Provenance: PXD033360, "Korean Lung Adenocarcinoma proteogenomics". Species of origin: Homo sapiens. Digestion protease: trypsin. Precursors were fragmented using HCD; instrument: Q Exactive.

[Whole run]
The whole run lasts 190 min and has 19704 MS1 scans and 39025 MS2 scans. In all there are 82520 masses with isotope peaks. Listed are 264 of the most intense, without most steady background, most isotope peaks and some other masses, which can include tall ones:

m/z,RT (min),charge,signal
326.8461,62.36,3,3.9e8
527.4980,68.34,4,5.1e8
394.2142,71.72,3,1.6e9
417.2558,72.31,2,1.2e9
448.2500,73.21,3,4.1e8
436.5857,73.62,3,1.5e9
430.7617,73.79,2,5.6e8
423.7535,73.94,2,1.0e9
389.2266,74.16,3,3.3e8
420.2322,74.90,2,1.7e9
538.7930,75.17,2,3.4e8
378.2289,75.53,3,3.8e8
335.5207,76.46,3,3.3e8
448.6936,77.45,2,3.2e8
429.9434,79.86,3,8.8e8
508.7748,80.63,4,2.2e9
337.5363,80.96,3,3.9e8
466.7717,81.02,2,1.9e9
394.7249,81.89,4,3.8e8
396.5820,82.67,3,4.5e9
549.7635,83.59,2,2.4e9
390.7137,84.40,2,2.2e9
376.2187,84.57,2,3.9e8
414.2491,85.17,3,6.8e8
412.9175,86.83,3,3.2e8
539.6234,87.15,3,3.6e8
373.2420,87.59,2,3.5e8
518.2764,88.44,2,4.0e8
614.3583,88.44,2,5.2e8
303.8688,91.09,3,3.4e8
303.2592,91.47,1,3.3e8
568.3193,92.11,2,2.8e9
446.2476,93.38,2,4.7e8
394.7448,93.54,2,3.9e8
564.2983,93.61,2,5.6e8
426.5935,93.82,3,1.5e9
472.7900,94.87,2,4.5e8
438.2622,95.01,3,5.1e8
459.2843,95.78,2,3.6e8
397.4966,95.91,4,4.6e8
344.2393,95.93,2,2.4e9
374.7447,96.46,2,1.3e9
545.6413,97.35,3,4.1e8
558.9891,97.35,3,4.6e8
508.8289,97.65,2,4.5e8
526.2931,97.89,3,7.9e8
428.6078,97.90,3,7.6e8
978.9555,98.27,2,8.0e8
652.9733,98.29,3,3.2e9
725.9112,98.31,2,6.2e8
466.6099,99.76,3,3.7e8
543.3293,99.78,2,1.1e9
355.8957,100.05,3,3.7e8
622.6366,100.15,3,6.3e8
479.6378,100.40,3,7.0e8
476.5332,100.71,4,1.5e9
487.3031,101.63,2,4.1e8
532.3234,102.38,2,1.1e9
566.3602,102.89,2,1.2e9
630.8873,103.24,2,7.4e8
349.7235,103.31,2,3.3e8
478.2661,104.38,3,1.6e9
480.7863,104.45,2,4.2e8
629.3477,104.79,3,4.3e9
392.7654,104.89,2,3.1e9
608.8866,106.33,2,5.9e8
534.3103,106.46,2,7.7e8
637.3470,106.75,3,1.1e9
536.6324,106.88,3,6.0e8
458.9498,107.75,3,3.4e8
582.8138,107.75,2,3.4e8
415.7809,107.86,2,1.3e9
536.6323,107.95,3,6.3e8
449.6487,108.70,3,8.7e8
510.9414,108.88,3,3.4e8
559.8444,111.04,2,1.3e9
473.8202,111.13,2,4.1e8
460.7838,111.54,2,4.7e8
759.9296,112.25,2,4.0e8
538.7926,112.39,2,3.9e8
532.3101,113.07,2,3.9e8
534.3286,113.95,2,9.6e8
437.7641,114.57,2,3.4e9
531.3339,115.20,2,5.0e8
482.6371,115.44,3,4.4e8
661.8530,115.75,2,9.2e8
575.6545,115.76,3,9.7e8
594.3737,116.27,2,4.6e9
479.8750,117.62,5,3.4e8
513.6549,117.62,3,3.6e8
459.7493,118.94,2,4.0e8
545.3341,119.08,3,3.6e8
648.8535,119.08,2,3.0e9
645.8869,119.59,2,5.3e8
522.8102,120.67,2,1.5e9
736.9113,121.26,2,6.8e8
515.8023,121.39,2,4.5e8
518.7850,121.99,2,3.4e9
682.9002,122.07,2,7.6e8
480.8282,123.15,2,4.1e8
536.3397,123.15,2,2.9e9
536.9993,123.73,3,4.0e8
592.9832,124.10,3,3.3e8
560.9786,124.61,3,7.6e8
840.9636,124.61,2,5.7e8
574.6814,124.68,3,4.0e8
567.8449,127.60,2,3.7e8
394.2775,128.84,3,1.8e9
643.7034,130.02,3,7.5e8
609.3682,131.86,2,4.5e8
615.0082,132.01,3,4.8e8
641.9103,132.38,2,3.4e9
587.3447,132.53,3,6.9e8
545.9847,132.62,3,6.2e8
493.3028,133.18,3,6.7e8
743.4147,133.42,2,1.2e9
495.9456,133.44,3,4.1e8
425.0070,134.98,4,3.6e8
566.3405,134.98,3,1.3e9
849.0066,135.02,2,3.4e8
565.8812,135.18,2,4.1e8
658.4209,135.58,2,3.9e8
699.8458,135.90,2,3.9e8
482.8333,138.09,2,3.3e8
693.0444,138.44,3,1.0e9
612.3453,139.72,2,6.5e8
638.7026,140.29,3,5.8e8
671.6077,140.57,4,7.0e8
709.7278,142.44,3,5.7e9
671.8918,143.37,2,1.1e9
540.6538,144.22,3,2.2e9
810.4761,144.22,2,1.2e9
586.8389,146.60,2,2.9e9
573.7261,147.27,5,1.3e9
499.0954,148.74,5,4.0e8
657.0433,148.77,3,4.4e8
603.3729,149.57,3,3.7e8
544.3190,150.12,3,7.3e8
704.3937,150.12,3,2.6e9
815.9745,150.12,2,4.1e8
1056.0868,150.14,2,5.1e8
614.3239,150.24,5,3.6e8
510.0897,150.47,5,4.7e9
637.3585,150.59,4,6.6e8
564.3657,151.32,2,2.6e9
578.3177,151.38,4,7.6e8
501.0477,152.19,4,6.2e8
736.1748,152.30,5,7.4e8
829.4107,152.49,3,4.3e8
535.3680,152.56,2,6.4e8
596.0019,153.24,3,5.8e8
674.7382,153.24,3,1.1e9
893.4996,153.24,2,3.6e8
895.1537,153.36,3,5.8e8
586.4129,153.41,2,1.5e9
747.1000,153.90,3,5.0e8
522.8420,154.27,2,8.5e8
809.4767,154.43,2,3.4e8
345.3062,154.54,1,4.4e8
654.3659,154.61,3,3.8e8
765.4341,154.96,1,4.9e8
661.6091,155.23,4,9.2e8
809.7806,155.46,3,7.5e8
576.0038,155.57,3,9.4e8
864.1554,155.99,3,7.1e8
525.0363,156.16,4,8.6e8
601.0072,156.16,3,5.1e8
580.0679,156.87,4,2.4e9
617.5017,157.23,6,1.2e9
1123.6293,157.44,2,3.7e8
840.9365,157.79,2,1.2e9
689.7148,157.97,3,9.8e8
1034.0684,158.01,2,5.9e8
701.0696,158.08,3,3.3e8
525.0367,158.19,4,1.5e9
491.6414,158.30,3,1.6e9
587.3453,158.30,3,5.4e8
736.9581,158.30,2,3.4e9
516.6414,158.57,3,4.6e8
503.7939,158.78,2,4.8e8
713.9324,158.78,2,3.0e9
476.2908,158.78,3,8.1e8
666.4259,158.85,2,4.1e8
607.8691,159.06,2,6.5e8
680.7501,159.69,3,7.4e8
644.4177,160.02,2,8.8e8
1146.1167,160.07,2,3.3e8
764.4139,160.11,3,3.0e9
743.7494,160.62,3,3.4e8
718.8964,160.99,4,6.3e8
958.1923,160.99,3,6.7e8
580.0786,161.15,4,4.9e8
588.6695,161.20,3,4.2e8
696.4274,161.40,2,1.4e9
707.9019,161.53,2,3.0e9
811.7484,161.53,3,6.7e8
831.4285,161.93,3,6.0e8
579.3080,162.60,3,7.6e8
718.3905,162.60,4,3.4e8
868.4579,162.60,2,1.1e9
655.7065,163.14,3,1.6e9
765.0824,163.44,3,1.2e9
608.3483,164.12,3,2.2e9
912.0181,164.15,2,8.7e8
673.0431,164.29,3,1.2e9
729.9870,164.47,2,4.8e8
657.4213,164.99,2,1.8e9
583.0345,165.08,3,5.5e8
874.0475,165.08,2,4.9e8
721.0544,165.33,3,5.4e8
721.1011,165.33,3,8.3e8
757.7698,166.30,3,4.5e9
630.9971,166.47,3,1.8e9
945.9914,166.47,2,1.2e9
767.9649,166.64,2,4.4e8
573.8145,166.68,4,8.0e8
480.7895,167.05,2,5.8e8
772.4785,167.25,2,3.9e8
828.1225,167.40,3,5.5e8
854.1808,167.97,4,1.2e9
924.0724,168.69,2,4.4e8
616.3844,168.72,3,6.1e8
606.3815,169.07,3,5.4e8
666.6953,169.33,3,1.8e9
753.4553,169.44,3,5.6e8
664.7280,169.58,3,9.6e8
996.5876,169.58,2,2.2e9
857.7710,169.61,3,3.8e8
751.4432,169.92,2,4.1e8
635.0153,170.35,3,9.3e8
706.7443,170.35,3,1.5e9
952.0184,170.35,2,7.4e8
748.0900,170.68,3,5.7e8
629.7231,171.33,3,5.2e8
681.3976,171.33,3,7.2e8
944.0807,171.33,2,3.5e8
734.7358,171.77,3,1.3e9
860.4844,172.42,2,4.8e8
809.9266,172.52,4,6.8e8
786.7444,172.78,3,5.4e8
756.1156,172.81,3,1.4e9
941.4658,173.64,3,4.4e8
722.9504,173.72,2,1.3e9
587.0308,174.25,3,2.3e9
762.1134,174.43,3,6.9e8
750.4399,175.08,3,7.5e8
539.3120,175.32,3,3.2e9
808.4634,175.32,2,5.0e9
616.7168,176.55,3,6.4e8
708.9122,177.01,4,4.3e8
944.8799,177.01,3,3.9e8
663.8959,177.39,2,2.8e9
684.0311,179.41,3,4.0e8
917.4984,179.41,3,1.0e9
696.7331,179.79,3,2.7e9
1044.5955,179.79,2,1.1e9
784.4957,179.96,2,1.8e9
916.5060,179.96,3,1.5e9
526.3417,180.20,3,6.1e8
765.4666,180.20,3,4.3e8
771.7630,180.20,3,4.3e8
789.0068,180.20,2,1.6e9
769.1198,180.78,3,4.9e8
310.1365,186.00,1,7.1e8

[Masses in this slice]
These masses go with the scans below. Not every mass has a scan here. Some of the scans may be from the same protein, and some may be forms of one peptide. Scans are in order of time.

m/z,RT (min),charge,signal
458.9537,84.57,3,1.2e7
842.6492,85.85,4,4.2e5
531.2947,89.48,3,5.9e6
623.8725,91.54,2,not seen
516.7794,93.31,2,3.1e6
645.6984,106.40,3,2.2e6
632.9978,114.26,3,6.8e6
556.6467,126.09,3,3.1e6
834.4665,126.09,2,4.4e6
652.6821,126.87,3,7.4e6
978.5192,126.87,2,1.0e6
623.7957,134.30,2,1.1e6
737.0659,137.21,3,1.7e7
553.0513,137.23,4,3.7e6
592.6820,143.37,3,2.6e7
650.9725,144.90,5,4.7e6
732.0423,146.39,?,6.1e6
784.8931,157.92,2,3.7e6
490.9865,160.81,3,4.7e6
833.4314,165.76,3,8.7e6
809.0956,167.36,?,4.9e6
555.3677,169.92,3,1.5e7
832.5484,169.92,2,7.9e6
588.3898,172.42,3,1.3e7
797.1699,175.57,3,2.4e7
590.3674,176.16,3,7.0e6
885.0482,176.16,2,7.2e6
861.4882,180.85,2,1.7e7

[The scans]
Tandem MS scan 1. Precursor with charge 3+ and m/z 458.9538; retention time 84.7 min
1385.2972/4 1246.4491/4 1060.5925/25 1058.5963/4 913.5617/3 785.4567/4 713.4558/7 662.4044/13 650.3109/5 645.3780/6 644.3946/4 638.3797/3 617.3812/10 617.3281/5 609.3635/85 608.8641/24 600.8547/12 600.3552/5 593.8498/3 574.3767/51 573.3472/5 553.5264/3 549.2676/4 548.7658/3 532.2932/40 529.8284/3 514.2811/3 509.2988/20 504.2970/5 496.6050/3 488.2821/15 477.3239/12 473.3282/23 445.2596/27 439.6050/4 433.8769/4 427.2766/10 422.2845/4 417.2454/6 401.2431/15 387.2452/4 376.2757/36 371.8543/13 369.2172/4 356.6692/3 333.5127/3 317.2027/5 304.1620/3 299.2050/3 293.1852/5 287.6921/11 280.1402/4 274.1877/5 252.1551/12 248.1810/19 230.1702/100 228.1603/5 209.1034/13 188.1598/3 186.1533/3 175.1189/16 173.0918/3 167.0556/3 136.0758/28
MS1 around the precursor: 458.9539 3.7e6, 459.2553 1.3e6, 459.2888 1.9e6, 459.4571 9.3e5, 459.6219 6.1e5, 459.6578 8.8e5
Suggested sequence: [TMT6plex]-SQSLRPTK[TMT6plex] 99%
Marked peaks:
376.2757	y1
477.3239	y2
574.3767	y3
287.6921	y3²⁺
422.2845	y5²⁺
529.8284	y7²⁺
317.2027	b1
445.2596	b2
532.2932	b3
645.3780	b4
401.2431	b5²⁺
713.4558	y4-NH3
913.5617	y6-NH3
514.2811	b3-H2O
504.2970	a3
617.3812	a4
230.1702	cleaved tag

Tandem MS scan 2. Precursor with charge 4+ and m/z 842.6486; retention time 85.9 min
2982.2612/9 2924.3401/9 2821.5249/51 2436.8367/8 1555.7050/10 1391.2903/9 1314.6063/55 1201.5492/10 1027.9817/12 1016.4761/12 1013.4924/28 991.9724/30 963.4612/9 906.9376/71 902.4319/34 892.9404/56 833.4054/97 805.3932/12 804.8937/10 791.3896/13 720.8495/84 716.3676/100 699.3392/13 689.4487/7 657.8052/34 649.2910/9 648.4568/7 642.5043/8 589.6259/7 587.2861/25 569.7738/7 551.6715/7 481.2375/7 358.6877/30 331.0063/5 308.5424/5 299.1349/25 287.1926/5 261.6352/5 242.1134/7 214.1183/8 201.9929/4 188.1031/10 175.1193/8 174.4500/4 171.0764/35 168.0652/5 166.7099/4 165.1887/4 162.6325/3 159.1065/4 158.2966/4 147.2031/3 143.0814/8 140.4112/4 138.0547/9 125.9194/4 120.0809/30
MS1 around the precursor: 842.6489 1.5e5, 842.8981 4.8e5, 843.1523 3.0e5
Suggested sequence: none found

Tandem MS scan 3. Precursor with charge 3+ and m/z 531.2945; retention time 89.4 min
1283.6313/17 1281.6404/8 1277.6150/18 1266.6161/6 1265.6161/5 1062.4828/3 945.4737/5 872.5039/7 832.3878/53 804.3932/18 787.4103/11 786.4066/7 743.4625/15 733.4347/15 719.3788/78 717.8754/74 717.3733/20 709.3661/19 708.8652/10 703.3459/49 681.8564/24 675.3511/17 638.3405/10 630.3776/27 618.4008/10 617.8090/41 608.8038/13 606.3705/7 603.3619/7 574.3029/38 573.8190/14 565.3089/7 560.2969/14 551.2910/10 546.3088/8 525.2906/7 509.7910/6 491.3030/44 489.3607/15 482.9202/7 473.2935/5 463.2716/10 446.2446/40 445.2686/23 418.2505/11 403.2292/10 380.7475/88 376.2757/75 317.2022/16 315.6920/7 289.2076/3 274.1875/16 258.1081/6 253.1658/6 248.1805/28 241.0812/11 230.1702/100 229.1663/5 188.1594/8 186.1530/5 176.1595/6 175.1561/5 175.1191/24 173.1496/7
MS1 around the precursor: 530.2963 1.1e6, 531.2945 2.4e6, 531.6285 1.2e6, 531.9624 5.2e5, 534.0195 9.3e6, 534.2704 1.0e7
Suggested sequence: [TMT6plex]-SEQEELRDK[TMT6plex] 99%
Marked peaks:
376.2757	y1
491.3030	y2
380.7475	y4²⁺
445.2686	y5²⁺
509.7910	y6²⁺
573.8190	y7²⁺
638.3405	y8²⁺
317.2022	b1
446.2446	b2
574.3029	b3
703.3459	b4
832.3878	b5
945.4737	b6
551.2910	b7²⁺
608.8038	b8²⁺
473.2935	y2-H2O
630.3776	y3-NH3
315.6920	y3-NH3²⁺
743.4625	y4-NH3
872.5039	y5-NH3
565.3089	y7-NH3²⁺
289.2076	a1
418.2505	a2
546.3088	a3
675.3511	a4
804.3932	a5
525.2906	precursor-H2O³⁺
258.1081	int(EQ)
230.1702	cleaved tag

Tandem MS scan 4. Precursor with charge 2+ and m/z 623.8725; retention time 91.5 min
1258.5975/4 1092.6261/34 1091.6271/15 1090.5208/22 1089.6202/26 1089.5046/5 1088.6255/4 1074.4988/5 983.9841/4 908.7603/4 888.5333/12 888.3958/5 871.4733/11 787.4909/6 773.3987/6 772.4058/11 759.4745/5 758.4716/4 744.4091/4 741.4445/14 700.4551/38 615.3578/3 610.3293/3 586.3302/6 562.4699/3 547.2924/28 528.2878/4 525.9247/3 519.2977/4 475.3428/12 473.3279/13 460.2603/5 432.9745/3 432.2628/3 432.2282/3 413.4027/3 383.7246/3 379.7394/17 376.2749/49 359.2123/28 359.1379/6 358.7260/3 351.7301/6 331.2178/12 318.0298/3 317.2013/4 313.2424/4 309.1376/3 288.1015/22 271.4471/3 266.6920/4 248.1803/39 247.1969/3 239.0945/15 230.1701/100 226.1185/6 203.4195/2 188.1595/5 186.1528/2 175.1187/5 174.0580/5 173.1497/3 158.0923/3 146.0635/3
Suggested sequence: [TMT6plex]-ETSPQVK[TMT6plex] 95%
Marked peaks:
376.2749	y1
475.3428	y2
700.4551	y4
787.4909	y5
888.5333	y6
359.2123	b1
460.2603	b2
547.2924	b3
772.4058	b5
871.4733	b6
331.2178	a1
432.2628	a2
519.2977	a3
744.4091	a5
615.3578	precursor-NH3²⁺
230.1701	cleaved tag

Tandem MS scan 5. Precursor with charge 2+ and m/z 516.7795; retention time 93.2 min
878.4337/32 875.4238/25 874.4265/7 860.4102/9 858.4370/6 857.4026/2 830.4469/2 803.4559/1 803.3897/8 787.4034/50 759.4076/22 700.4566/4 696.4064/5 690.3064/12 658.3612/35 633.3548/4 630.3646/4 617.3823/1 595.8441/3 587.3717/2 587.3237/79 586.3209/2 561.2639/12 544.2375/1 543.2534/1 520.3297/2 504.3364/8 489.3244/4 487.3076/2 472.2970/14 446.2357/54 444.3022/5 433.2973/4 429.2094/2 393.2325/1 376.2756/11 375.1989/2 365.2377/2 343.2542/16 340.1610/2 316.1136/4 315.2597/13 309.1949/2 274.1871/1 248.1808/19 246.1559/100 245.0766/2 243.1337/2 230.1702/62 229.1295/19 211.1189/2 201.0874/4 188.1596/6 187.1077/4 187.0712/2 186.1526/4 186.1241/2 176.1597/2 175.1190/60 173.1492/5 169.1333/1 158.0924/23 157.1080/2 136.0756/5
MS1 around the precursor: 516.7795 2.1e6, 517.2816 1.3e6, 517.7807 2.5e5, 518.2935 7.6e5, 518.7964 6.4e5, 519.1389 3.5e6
Suggested sequence: [TMT6plex]-LEDAEAR 99%
Marked peaks:
175.1190	y1
246.1559	y2
375.1989	y3
446.2357	y4
561.2639	y5
690.3064	y6
343.2542	b1
472.2970	b2
587.3237	b3
658.3612	b4
787.4034	b5
858.4370	b6
157.1080	y1-H2O
158.0924	y1-NH3
229.1295	y2-NH3
429.2094	y4-NH3
543.2534	y5-H2O
544.2375	y5-NH3
315.2597	a1
444.3022	a2
630.3646	a4
759.4076	a5
830.4469	a6
187.0712	int(DA)
201.0874	int(AE)
245.0766	int(ED)
316.1136	int(EDA)
230.1702	cleaved tag

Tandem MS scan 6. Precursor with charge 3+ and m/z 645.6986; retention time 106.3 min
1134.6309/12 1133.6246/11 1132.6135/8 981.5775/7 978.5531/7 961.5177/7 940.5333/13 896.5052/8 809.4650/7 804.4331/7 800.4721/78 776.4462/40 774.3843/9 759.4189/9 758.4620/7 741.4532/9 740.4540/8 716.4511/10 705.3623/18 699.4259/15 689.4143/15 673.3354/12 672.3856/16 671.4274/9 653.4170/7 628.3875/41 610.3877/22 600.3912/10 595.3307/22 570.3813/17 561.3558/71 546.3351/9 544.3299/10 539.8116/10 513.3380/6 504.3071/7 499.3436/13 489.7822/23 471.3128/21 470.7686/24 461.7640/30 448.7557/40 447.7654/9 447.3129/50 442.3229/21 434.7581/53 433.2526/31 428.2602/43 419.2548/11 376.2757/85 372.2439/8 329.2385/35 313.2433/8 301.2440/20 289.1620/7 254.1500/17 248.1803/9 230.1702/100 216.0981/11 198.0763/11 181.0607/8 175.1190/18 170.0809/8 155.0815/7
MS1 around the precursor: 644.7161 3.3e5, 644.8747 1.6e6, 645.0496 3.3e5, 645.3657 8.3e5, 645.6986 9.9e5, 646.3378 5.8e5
Suggested sequence: unassigned

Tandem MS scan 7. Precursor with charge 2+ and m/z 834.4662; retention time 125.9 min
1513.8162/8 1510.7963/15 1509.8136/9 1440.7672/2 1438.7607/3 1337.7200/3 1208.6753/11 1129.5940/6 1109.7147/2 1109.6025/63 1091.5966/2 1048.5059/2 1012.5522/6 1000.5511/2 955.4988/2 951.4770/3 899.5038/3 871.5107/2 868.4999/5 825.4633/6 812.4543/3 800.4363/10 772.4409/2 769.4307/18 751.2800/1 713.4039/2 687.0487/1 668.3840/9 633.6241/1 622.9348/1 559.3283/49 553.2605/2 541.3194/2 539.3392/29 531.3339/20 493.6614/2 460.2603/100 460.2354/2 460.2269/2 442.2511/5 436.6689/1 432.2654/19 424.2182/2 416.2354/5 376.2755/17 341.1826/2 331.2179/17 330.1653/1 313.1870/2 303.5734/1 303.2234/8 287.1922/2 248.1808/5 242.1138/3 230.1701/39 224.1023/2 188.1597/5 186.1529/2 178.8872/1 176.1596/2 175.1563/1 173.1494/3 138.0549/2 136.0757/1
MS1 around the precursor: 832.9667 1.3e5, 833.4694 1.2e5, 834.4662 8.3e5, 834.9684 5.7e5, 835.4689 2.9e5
Suggested sequence: [TMT6plex]-TEVPGSVTEYK[TMT6plex] 99%
Marked peaks:
376.2755	y1
539.3392	y2
668.3840	y3
769.4307	y4
868.4999	y5
1012.5522	y7
1109.6025	y8
1208.6753	y9
1337.7200	y10
331.2179	b1
460.2603	b2
559.3283	b3
713.4039	b5
800.4363	b6
899.5038	b7
1000.5511	b8
1129.5940	b9
1091.5966	y8-H2O
442.2511	b2-H2O
541.3194	b3-H2O
303.2234	a1
432.2654	a2
531.3339	a3
772.4409	a6
871.5107	a7
825.4633	precursor-H2O²⁺
224.1023	int(PGS-H2O)
242.1138	int(PGS)
330.1653	int(VTE)
341.1826	int(VPGS)
136.0757	imm(Y)
230.1701	cleaved tag

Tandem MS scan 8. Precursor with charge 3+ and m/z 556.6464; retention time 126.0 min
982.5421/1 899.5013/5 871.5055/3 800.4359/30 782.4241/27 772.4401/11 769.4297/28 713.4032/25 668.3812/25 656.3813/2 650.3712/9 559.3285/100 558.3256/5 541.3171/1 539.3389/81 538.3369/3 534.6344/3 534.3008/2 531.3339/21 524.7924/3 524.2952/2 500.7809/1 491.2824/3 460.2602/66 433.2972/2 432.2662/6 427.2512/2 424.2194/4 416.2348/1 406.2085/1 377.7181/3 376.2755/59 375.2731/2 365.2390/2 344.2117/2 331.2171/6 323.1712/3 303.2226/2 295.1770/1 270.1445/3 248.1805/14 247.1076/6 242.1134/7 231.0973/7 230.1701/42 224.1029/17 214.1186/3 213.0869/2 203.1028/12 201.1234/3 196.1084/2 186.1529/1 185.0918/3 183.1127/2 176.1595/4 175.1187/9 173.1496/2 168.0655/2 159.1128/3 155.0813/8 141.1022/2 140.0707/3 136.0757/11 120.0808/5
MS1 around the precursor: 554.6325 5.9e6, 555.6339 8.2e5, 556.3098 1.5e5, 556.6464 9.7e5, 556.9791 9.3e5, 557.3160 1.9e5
The same neutral mass as scan 7, at another charge and at about the same time. The peaks in common include that scan's b3, b5, b6, b7, y1, y2, y3 and y4.
Suggested sequence: [TMT6plex]-TEVPGSVTEYK[TMT6plex] 99%
Marked peaks:
376.2755	y1
539.3389	y2
668.3812	y3
769.4297	y4
331.2171	b1
460.2602	b2
559.3285	b3
656.3813	b4
713.4032	b5
800.4359	b6
899.5013	b7
650.3712	y3-H2O
541.3171	b3-H2O
782.4241	b6-H2O
982.5421	b8-H2O
303.2226	a1
432.2662	a2
531.3339	a3
772.4401	a6
871.5055	a7
155.0813	int(PG)
183.1127	int(VT-H2O)
201.1234	int(VT)
203.1028	int(TE-CO)
213.0869	int(TE-H2O)
224.1029	int(PGS-H2O)
231.0973	int(TE)
242.1134	int(PGS)
136.0757	imm(Y)
230.1701	cleaved tag

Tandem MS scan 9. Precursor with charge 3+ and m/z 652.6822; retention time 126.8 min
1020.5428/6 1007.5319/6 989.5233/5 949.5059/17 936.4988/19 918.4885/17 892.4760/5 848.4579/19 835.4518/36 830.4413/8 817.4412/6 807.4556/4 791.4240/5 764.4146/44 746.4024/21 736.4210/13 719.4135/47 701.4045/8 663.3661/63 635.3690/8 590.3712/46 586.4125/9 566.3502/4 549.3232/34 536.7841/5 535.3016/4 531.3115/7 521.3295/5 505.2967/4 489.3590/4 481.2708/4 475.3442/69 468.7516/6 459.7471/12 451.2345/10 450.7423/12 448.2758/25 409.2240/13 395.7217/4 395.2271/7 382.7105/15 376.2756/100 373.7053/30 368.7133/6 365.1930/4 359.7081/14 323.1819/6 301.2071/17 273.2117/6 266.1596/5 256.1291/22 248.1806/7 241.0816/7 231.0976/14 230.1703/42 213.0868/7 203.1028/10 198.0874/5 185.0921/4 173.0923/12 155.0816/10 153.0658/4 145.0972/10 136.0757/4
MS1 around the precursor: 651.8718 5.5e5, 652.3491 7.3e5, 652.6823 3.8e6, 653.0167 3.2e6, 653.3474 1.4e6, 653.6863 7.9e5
Suggested sequence: [TMT6plex]-AFTNTATATEEDVK[TMT6plex] 99%
Marked peaks:
376.2756	y1
475.3442	y2
590.3712	y3
719.4135	y4
848.4579	y5
949.5059	y6
1020.5428	y7
301.2071	b1
448.2758	b2
549.3232	b3
663.3661	b4
764.4146	b5
835.4518	b6
936.4988	b7
1007.5319	b8
701.4045	y4-H2O
830.4413	y5-H2O
531.3115	b3-H2O
746.4024	b5-H2O
817.4412	b6-H2O
918.4885	b7-H2O
989.5233	b8-H2O
273.2117	a1
521.3295	a3
635.3690	a4
736.4210	a5
807.4556	a6
145.0972	int(TA-CO)
155.0816	int(TA-H2O)
173.0923	int(TA)
203.1028	int(TE-CO)
213.0868	int(TE-H2O)
231.0976	int(TE)
230.1703	cleaved tag

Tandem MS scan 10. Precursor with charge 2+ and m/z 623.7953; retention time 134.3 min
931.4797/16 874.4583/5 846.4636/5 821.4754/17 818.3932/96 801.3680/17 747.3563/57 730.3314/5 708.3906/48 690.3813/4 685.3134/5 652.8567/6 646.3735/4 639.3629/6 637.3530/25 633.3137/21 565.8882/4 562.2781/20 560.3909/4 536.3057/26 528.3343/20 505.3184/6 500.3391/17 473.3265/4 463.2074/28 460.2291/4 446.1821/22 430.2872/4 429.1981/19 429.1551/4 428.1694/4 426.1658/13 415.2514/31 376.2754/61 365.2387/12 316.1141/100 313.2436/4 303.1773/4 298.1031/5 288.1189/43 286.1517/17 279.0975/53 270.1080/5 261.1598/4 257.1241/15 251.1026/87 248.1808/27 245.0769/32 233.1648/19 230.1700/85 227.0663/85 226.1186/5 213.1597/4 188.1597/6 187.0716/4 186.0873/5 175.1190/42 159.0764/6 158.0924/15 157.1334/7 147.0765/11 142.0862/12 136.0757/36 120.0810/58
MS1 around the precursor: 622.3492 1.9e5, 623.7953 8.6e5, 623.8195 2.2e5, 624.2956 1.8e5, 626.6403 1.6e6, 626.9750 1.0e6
Suggested sequence: [Acetyl]-SDALANAVC[Carbamidomethyl]QR 99%
Marked peaks:
175.1190	y1
303.1773	y2
463.2074	y3
562.2781	y4
633.3137	y5
747.3563	y6
818.3932	y7
931.4797	y8
245.0769	b2
316.1141	b3
429.1981	b4
685.3134	b7
158.0924	y1-NH3
286.1517	y2-NH3
446.1821	y3-NH3
730.3314	y6-NH3
801.3680	y7-NH3
227.0663	b2-H2O
298.1031	b3-H2O
288.1189	a3
159.0764	int(DA-CO)
186.0873	int(AN)
187.0716	int(DA)
257.1241	int(ANA)

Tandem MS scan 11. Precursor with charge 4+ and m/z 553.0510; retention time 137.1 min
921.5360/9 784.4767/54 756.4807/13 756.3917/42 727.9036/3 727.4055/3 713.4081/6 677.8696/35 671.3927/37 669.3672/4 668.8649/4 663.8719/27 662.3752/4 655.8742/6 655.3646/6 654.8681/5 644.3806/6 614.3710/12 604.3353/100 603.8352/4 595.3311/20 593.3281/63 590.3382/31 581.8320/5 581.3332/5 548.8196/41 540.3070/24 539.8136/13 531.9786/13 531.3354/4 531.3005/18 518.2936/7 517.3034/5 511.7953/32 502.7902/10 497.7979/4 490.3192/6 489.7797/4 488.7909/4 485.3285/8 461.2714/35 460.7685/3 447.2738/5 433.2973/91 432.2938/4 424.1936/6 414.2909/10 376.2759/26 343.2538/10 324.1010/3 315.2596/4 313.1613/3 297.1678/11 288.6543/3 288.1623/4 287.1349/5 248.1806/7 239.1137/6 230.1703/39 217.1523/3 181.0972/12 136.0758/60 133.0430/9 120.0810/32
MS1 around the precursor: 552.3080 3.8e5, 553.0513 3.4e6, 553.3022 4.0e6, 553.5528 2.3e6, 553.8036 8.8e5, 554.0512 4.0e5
Suggested sequence: [TMT6plex]-IAAEGIHTGQFVYC[Carbamidomethyl]GK[TMT6plex] 99%
Marked peaks:
376.2759	y1
433.2973	y2
217.1523	y2²⁺
593.3281	y3
297.1678	y3²⁺
756.3917	y4
343.2538	b1
414.2909	b2
485.3285	b3
614.3710	b4
671.3927	b5
784.4767	b6
921.5360	b7
461.2714	b7²⁺
511.7953	b8²⁺
540.3070	b9²⁺
604.3353	b10²⁺
677.8696	b11²⁺
727.4055	b12²⁺
288.6543	y3-NH3²⁺
502.7902	b8-H2O²⁺
531.3005	b9-H2O²⁺
595.3311	b10-H2O²⁺
668.8649	b11-H2O²⁺
315.2596	a1
756.4807	a6
239.1137	int(HT)
287.1349	int(TGQ)
324.1010	int(YC[Carbamidomethyl])
424.1936	int(HTGQ)
120.0810	imm(F)
133.0430	imm(C(cam))
136.0758	imm(Y)
230.1703	cleaved tag
669.3672	b11-H2O²⁺+i
727.9036	b12²⁺+i

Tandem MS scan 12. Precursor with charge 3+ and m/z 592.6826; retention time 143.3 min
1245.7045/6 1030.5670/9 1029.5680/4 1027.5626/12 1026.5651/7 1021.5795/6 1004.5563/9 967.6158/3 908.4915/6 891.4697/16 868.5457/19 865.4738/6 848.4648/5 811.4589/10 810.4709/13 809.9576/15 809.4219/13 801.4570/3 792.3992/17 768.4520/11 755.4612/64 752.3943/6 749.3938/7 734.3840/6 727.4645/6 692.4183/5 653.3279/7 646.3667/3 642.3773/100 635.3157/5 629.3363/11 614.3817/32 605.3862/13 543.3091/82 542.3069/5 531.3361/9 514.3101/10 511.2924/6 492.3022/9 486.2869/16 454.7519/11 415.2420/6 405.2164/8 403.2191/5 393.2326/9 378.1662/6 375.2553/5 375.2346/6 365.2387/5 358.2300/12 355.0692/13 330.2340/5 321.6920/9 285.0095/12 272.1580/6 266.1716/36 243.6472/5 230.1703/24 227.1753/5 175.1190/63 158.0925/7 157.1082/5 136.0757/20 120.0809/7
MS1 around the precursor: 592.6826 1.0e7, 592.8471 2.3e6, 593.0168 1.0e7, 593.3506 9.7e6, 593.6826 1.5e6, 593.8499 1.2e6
Suggested sequence: [TMT6plex]-GAQGVILVYDVTRR 99%
Marked peaks:
175.1190	y1
531.3361	y4
266.1716	y4²⁺
646.3667	y5
809.4219	y6
405.2164	y6²⁺
908.4915	y7
454.7519	y7²⁺
1021.5795	y8
511.2924	y8²⁺
358.2300	b2
486.2869	b3
543.3091	b4
642.3773	b5
755.4612	b6
868.5457	b7
967.6158	b8
1245.7045	b10
801.4570	b13²⁺
157.1082	y1-H2O
158.0925	y1-NH3
415.2420	y3-NH3
514.3101	y4-NH3
629.3363	y5-NH3
792.3992	y6-NH3
891.4697	y7-NH3
1004.5563	y8-NH3
330.2340	a2
614.3817	a5
727.4645	a6
227.1753	int(IL)
378.1662	int(VYD)
136.0757	imm(Y)
230.1703	cleaved tag

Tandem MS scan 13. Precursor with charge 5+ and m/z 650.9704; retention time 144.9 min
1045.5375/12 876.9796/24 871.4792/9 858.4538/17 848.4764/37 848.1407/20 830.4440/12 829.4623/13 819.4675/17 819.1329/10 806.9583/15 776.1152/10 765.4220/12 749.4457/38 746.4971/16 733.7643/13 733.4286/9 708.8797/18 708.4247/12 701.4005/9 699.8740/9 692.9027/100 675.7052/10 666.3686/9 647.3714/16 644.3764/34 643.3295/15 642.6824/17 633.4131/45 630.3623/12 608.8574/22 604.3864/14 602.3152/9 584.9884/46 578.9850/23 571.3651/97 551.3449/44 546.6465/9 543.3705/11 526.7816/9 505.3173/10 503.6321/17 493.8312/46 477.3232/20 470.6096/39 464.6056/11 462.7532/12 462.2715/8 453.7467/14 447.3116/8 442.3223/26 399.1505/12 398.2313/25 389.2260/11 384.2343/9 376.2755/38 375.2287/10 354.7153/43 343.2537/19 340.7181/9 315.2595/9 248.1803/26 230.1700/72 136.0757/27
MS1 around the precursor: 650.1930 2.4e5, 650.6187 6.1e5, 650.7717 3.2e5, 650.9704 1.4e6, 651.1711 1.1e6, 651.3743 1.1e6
Suggested sequence: [TMT6plex]-LVEHSEQK[TMT6plex]VEDLPADDILRVEK[TMT6plex] picked at isotope +1 99%
Marked peaks:
376.2755	y1
505.3173	y2
604.3864	y3
493.8312	y6²⁺
551.3449	y7²⁺
608.8574	y8²⁺
644.3764	y9²⁺
692.9027	y10²⁺
462.2715	y10³⁺
749.4457	y11²⁺
806.9583	y12²⁺
871.4792	y13²⁺
733.4286	y15³⁺
776.1152	y16³⁺
819.1329	y17³⁺
848.1407	y18³⁺
343.2537	b1
442.3223	b2
571.3651	b3
708.4247	b4
354.7153	b4²⁺
398.2313	b5²⁺
462.7532	b6²⁺
526.7816	b7²⁺
470.6096	b8³⁺
503.6321	b9³⁺
819.4675	b10²⁺
546.6465	b10³⁺
876.9796	b11²⁺
584.9884	b11³⁺
389.2260	b5-H2O²⁺
453.7467	b6-H2O²⁺
315.2595	a1
543.3705	a3
647.3714	precursor-NH3⁵⁺
399.1505	int(PADD)
701.4005	int(K[TMT6plex]VED)
230.1700	cleaved tag
733.7643	y15³⁺+i
848.4764	y18³⁺+i

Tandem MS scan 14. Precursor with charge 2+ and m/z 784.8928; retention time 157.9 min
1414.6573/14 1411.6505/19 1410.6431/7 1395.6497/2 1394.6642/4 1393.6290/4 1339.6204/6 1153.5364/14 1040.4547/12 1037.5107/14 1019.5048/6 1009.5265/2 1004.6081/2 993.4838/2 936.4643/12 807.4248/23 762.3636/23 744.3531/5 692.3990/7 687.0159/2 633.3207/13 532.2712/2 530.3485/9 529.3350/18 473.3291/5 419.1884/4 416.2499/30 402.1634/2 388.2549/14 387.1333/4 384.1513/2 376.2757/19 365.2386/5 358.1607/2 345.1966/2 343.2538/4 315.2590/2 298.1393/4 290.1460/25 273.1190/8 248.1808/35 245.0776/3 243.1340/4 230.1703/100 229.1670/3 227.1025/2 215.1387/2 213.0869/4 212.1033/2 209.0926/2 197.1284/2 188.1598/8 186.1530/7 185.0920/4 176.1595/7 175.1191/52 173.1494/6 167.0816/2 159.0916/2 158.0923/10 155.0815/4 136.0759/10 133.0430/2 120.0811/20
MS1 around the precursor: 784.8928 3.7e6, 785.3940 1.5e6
Suggested sequence: [TMT6plex]-WLYDETLEDR 99%
Marked peaks:
175.1191	y1
290.1460	y2
419.1884	y3
532.2712	y4
633.3207	y5
762.3636	y6
1040.4547	y8
1153.5364	y9
416.2499	b1
529.3350	b2
692.3990	b3
807.4248	b4
936.4643	b5
1037.5107	b6
1394.6642	b9
158.0923	y1-NH3
273.1190	y2-NH3
402.1634	y3-NH3
744.3531	y6-H2O
1019.5048	b6-H2O
388.2549	a1
1009.5265	a6
197.1284	int(TL-H2O)
215.1387	int(TL)
243.1340	int(LE)
245.0776	int(DE)
358.1607	int(LED)
136.0759	imm(Y)
159.0916	imm(W)
230.1703	cleaved tag

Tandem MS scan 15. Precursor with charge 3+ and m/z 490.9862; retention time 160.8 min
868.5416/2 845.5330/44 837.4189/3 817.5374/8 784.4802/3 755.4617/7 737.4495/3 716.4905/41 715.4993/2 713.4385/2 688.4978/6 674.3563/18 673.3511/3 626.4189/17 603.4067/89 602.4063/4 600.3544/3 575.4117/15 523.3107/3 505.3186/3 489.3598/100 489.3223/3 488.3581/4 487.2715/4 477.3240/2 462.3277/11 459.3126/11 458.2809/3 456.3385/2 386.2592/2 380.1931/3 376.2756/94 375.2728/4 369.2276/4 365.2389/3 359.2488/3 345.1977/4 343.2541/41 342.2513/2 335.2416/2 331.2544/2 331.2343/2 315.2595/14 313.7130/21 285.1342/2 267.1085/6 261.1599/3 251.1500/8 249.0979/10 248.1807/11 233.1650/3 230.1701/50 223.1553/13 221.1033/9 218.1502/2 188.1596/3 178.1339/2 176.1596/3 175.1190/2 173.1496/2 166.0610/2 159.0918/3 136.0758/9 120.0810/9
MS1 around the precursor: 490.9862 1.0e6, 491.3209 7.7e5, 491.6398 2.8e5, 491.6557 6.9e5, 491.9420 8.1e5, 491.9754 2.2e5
Suggested sequence: [TMT6plex]-LFLLEHLK[TMT6plex] 99%
Marked peaks:
376.2756	y1
489.3598	y2
626.4189	y3
313.7130	y3²⁺
755.4617	y4
868.5416	y5
343.2541	b1
603.4067	b3
716.4905	b4
845.5330	b5
359.2488	y1-NH3
737.4495	y4-H2O
369.2276	y4-H2O²⁺
315.2595	a1
462.3277	a2
575.4117	a3
688.4978	a4
817.5374	a5
223.1553	int(HL-CO)
233.1650	int(FL-CO)
249.0979	int(EH-H2O)
251.1500	int(HL)
261.1599	int(FL)
267.1085	int(EH)
380.1931	int(LEH)
120.0810	imm(F)
230.1701	cleaved tag

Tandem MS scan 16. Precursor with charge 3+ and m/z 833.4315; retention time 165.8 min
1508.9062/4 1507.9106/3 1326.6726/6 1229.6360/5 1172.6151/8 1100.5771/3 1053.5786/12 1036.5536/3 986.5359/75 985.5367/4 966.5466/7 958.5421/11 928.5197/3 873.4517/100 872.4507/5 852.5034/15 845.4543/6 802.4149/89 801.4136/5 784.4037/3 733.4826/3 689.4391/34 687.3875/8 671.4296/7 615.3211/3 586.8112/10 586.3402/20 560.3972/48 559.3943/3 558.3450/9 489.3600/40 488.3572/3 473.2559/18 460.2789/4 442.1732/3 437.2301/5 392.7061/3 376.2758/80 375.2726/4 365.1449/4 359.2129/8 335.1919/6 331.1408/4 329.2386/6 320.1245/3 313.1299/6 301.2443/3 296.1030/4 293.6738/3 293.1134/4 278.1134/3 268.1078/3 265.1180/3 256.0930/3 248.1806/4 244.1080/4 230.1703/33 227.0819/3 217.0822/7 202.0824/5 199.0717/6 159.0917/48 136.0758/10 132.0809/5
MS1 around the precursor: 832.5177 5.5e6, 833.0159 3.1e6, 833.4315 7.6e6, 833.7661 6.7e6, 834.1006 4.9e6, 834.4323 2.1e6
Suggested sequence: [TMT6plex]-ENITDAIWGSESNYEAIK[TMT6plex] 99%
Marked peaks:
376.2758	y1
489.3600	y2
560.3972	y3
689.4391	y4
852.5034	y5
966.5466	y6
1053.5786	y7
1326.6726	y10
359.2129	b1
473.2559	b2
586.3402	b3
687.3875	b4
802.4149	b5
873.4517	b6
986.5359	b7
1172.6151	b8
1229.6360	b9
671.4296	y4-H2O
1036.5536	y7-NH3
784.4037	b5-H2O
558.3450	a3
845.4543	a6
958.5421	a7
199.0717	int(TD-H2O)
202.0824	int(SN)
217.0822	int(TD)
244.1080	int(WG)
265.1180	int(YE-CO)
278.1134	int(NY)
293.1134	int(YE)
313.1299	int(WGS-H2O)
331.1408	int(WGS)
365.1449	int(SNY)
136.0758	imm(Y)
159.0917	imm(W)
230.1703	cleaved tag

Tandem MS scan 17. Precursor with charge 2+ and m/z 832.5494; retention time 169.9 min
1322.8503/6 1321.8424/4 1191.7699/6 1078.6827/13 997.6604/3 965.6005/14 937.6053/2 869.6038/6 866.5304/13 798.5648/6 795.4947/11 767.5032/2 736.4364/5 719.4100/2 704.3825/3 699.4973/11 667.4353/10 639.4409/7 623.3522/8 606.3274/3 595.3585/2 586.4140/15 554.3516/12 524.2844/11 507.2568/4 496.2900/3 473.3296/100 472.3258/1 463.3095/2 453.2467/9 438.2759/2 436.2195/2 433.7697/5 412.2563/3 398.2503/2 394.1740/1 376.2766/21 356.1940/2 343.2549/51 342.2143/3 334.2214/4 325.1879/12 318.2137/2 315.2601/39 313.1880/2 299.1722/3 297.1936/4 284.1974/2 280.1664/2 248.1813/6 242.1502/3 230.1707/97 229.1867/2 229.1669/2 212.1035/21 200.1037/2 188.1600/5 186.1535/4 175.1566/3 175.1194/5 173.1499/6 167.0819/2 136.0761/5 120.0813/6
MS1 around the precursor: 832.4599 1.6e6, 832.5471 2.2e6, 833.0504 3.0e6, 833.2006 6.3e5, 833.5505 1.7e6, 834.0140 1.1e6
Suggested sequence: [TMT6plex]-LPNIQAVLLPK[TMT6plex] 99%
Marked peaks:
376.2766	y1
473.3296	y2
586.4140	y3
699.4973	y4
798.5648	y5
869.6038	y6
997.6604	y7
1321.8424	y10
343.2549	b1
554.3516	b3
667.4353	b4
795.4947	b5
866.5304	b6
965.6005	b7
1078.6827	b8
1191.7699	b9
315.2601	a1
639.4409	a4
767.5032	a5
937.6053	a7
200.1037	int(QA)
212.1035	int(PN)
242.1502	int(IQ)
284.1974	int(AVL)
299.1722	int(QAV)
313.1880	int(IQA)
325.1879	int(PNI)
356.1940	int(NIQ)
412.2563	int(IQAV)
453.2467	int(PNIQ)
524.2844	int(PNIQA)
623.3522	int(PNIQAV)
230.1707	cleaved tag
1322.8503	y10+i

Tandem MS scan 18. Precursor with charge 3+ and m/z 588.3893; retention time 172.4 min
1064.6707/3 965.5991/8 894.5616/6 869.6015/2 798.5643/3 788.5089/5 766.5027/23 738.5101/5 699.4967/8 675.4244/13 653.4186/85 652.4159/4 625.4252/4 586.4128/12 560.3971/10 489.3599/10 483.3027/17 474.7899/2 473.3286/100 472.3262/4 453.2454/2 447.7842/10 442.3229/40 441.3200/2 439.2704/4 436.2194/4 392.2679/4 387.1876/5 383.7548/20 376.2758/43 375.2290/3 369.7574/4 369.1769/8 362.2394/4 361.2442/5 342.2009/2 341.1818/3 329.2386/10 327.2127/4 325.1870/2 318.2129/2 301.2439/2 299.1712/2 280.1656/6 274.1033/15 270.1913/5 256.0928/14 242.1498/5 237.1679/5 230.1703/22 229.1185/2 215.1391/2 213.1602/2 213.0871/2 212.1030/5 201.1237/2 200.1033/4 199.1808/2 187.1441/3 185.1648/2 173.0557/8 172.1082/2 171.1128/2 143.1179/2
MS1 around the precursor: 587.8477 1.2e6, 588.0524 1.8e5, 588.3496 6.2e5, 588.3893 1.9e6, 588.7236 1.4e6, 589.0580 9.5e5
Compared with scan 17, this peptide measures about 99.06 Da heavier. Recurring here: scan 17's y1, y2, y3, y4, y5 and y6. Shifted by that mass: that scan's b1 to 442.3229 (b2 here), b3 to 653.4186 (b4 here), b4 to 766.5027 (b5 here), b5 to 894.5616 (b6 here), b6 to 965.5991 (b7 here).
Suggested sequence: [TMT6plex]-VLPNIQAVLLPK[TMT6plex] 99%
Marked peaks:
376.2758	y1
473.3286	y2
237.1679	y2²⁺
586.4128	y3
699.4967	y4
798.5643	y5
869.6015	y6
329.2386	b1
442.3229	b2
653.4186	b4
766.5027	b5
894.5616	b6
965.5991	b7
1064.6707	b8
301.2439	a1
625.4252	a4
738.5101	a5
143.1179	int(AV-CO)
171.1128	int(AV)
172.1082	int(QA-CO)
185.1648	int(VL-CO)
200.1033	int(QA)
212.1030	int(PN)
213.1602	int(VL)
242.1498	int(IQ)
299.1712	int(QAV)
325.1870	int(LPN)
453.2454	int(PNIQ)
230.1703	cleaved tag

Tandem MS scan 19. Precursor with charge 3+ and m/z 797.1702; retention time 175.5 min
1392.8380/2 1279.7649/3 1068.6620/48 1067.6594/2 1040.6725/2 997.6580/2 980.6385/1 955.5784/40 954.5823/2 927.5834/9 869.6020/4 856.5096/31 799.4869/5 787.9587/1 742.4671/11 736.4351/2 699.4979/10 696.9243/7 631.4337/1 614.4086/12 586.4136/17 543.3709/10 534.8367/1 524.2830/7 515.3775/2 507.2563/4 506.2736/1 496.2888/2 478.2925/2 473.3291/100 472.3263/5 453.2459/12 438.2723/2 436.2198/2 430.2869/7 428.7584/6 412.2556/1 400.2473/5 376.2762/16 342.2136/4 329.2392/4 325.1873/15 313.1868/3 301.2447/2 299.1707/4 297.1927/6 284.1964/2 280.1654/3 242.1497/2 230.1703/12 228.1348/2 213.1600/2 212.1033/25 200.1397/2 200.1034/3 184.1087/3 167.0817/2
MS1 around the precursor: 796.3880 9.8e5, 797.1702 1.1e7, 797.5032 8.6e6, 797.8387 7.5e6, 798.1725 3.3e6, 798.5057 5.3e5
Relative to scan 18, this peptide measures about 626.34 Da heavier. The peaks in common include that scan's b1, y1, y2, y3, y4 and y6. Shifted by that mass: that scan's b2 to 1068.6620 (b9 here), b4 to 1279.7649 (b11 here), b5 to 1392.8380 (b12 here).
Suggested sequence: [TMT6plex]-VTIAQGGVLPNIQAVLLPK[TMT6plex] 99%
Marked peaks:
376.2762	y1
473.3291	y2
586.4136	y3
699.4979	y4
869.6020	y6
997.6580	y7
329.2392	b1
430.2869	b2
543.3709	b3
614.4086	b4
742.4671	b5
799.4869	b6
856.5096	b7
955.5784	b8
1068.6620	b9
1279.7649	b11
1392.8380	b12
980.6385	y7-NH3
301.2447	a1
515.3775	a3
927.5834	a8
1040.6725	a9
184.1087	int(PN-CO)
200.1034	int(AQ)
200.1397	int(NI-CO)
212.1033	int(PN)
213.1600	int(VL)
228.1348	int(NI)
242.1497	int(IQ)
284.1964	int(AVL)
299.1707	int(QAV)
313.1868	int(IAQ)
325.1873	int(LPN)
412.2556	int(IQAV)
438.2723	int(LPNI)
453.2459	int(PNIQ)
524.2830	int(PNIQA)
230.1703	cleaved tag

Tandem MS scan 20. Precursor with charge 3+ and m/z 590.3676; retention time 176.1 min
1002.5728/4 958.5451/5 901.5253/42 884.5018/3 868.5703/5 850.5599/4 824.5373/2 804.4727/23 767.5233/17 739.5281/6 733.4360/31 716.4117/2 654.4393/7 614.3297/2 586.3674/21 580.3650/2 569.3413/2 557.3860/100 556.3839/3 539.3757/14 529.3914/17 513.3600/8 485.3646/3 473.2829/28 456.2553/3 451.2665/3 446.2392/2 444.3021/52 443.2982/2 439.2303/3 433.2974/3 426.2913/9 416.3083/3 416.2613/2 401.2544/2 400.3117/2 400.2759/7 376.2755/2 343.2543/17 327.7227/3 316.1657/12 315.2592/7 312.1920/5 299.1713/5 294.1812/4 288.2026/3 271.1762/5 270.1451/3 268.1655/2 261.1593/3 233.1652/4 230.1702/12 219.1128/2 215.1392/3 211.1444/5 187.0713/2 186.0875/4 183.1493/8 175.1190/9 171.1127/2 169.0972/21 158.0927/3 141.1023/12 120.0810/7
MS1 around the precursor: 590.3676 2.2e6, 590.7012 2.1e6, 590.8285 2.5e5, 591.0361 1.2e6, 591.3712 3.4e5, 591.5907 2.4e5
Suggested sequence: [TMT6plex]-ITIPITPAFLGQLR 99%
Marked peaks:
175.1190	y1
288.2026	y2
416.2613	y3
473.2829	y4
586.3674	y5
733.4360	y6
804.4727	y7
901.5253	y8
451.2665	y8²⁺
1002.5728	y9
343.2543	b1
444.3021	b2
557.3860	b3
654.4393	b4
767.5233	b5
868.5703	b6
158.0927	y1-NH3
271.1762	y2-NH3
456.2553	y4-NH3
569.3413	y5-NH3
716.4117	y6-NH3
884.5018	y8-NH3
426.2913	b2-H2O
539.3757	b3-H2O
850.5599	b6-H2O
315.2592	a1
416.3083	a2
529.3914	a3
739.5281	a5
141.1023	int(PA-CO)
169.0972	int(PA)
171.1127	int(LG)
183.1493	int(IP-CO)
186.0875	int(GQ)
211.1444	int(IP)
215.1392	int(TI)
219.1128	int(AF)
233.1652	int(FL-CO)
261.1593	int(FL)
270.1451	int(TPA)
294.1812	int(TIP-H2O)
299.1713	int(LGQ)
312.1920	int(TIP)
316.1657	int(PAF)
446.2392	int(FLGQ)
614.3297	int(PAFLGQ)
120.0810	imm(F)
230.1702	cleaved tag

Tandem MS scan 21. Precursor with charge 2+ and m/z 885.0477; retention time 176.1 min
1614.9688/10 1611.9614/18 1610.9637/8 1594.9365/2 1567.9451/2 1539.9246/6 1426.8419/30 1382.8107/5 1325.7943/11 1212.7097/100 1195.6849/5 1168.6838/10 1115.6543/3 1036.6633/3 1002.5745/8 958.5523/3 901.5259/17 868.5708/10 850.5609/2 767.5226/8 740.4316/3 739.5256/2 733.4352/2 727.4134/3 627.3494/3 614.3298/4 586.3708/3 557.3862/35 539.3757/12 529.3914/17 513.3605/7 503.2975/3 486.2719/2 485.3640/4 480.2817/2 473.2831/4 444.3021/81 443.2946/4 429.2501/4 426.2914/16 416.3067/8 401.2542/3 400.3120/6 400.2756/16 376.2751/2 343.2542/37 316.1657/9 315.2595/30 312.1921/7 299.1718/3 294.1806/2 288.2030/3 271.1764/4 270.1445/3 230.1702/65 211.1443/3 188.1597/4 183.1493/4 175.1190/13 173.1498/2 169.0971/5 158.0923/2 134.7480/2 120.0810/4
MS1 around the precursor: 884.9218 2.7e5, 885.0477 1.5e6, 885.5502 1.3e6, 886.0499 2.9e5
Same neutral mass as scan 20, in a different charge state and at about the same time. The peaks in common include scan 20's b6, y1, y2, y4, y5, y6, y8 and y9.
Suggested sequence: [TMT6plex]-ITIPITPAFLGQLR 99%
Marked peaks:
175.1190	y1
288.2030	y2
473.2831	y4
586.3708	y5
733.4352	y6
901.5259	y8
1002.5745	y9
1115.6543	y10
1212.7097	y11
1325.7943	y12
1426.8419	y13
343.2542	b1
444.3021	b2
557.3862	b3
767.5226	b5
868.5708	b6
1036.6633	b8
158.0923	y1-NH3
271.1764	y2-NH3
1195.6849	y11-NH3
426.2914	b2-H2O
539.3757	b3-H2O
850.5609	b6-H2O
315.2595	a1
416.3067	a2
529.3914	a3
739.5256	a5
169.0971	int(PA)
183.1493	int(IP-CO)
211.1443	int(IP)
270.1445	int(TPA)
294.1806	int(TIP-H2O)
299.1718	int(LGQ)
312.1921	int(TIP)
316.1657	int(PAF)
429.2501	int(PAFL)
480.2817	int(PITPA)
486.2719	int(PAFLG)
614.3298	int(PAFLGQ)
627.3494	int(PITPAF)
120.0810	imm(F)
230.1702	cleaved tag

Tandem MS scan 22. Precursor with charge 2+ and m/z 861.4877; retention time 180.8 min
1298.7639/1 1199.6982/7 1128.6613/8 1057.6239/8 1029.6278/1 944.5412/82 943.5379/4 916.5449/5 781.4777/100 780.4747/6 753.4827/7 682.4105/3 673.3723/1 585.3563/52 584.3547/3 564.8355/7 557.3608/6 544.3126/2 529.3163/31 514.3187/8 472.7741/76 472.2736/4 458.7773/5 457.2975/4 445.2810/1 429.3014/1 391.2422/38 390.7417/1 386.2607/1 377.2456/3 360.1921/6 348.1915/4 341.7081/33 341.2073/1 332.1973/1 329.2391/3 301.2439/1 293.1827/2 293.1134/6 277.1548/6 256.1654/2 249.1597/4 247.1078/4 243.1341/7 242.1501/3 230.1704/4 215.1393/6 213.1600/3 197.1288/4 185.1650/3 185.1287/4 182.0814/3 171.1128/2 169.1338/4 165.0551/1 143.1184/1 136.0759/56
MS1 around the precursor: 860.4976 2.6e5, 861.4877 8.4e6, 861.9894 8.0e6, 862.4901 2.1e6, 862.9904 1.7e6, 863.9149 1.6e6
Suggested sequence: [TMT6plex]-VGAGAPVYLAAVLEY 99%
Marked peaks:
182.0814	y1
329.2391	b1
386.2607	b2
457.2975	b3
514.3187	b4
585.3563	b5
682.4105	b6
781.4777	b7
944.5412	b8
1057.6239	b9
1128.6613	b10
1199.6982	b11
1298.7639	b12
293.1134	y2-H2O
301.2439	a1
429.3014	a3
557.3608	a5
753.4827	a7
916.5449	a8
1029.6278	a9
143.1184	int(AV-CO)
169.1338	int(PV-CO)
171.1128	int(AV)
185.1287	int(LA)
185.1650	int(VL-CO)
197.1288	int(PV)
213.1600	int(VL)
215.1393	int(LE-CO)
242.1501	int(AAV)
243.1341	int(LE)
249.1597	int(YL-CO)
256.1654	int(LAA)
277.1548	int(YL)
348.1915	int(YLA)
360.1921	int(PVY)
544.3126	int(PVYLA)
136.0759	imm(Y)
230.1704	cleaved tag

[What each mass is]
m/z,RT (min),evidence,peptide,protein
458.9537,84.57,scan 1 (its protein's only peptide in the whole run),[TMT6plex]-SQSLRPTK[TMT6plex],SEMA4B (rests on one peptide)
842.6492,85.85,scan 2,unassigned,-
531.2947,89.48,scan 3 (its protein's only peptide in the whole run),[TMT6plex]-SEQEELRDK[TMT6plex],KRI1 (rests on one peptide)
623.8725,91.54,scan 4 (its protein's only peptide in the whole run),[TMT6plex]-ETSPQVK[TMT6plex],REXO4 (rests on one peptide)
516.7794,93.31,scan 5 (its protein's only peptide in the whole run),[TMT6plex]-LEDAEAR,MIEF1 (rests on one peptide)
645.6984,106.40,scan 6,unassigned,-
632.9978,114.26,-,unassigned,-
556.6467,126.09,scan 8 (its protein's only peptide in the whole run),[TMT6plex]-TEVPGSVTEYK[TMT6plex],MPI (rests on one peptide)
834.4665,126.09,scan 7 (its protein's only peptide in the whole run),[TMT6plex]-TEVPGSVTEYK[TMT6plex],MPI (rests on one peptide)
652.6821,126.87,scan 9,[TMT6plex]-AFTNTATATEEDVK[TMT6plex],SAMD9
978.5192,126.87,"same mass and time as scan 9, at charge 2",[TMT6plex]-AFTNTATATEEDVK[TMT6plex],SAMD9
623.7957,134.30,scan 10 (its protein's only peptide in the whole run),[Acetyl]-SDALANAVC[Carbamidomethyl]QR,LIMS2 (rests on one peptide)
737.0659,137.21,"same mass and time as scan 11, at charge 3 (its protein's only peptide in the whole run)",[TMT6plex]-IAAEGIHTGQFVYC[Carbamidomethyl]GK[TMT6plex],RPL8 (rests on one peptide)
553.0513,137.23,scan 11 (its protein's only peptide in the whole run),[TMT6plex]-IAAEGIHTGQFVYC[Carbamidomethyl]GK[TMT6plex],RPL8 (rests on one peptide)
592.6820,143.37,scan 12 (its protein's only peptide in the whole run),[TMT6plex]-GAQGVILVYDVTRR,RAB18 (rests on one peptide)
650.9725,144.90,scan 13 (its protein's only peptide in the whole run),[TMT6plex]-LVEHSEQK[TMT6plex]VEDLPADDILRVEK[TMT6plex] picked at isotope +1,DYSF (rests on one peptide)
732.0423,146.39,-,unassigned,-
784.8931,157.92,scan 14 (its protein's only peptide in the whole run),[TMT6plex]-WLYDETLEDR,TFB2M (rests on one peptide)
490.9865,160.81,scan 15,[TMT6plex]-LFLLEHLK[TMT6plex],ABR
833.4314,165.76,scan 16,[TMT6plex]-ENITDAIWGSESNYEAIK[TMT6plex],NUP133
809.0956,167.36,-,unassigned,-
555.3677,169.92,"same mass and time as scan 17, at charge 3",[TMT6plex]-LPNIQAVLLPK[TMT6plex],H2AC4 (or a close relative)
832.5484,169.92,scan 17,[TMT6plex]-LPNIQAVLLPK[TMT6plex],H2AC4 (or a close relative)
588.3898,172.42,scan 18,[TMT6plex]-VLPNIQAVLLPK[TMT6plex],H2AC4 (or a close relative)
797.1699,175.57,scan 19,[TMT6plex]-VTIAQGGVLPNIQAVLLPK[TMT6plex],H2AC4 (or a close relative)
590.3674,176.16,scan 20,[TMT6plex]-ITIPITPAFLGQLR,SAMD9
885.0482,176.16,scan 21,[TMT6plex]-ITIPITPAFLGQLR,SAMD9
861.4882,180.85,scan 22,[TMT6plex]-VGAGAPVYLAAVLEY,H2AC4 (or a close relative)

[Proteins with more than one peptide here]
- Scans 9, 20 and 21: 2 peptides of Sterile alpha motif domain-containing protein 9 (SAMD9, Q5K651). These scans cover residues 199-212 and 1549-1562 of its 1589 residues.
- Scans 17, 18, 19 and 22: 4 peptides of Histone H2A type 1-B/E (H2AC4, P04908). These scans cover residues 44-58 and 101-119 of its 130 residues. Each could also come from a close relative.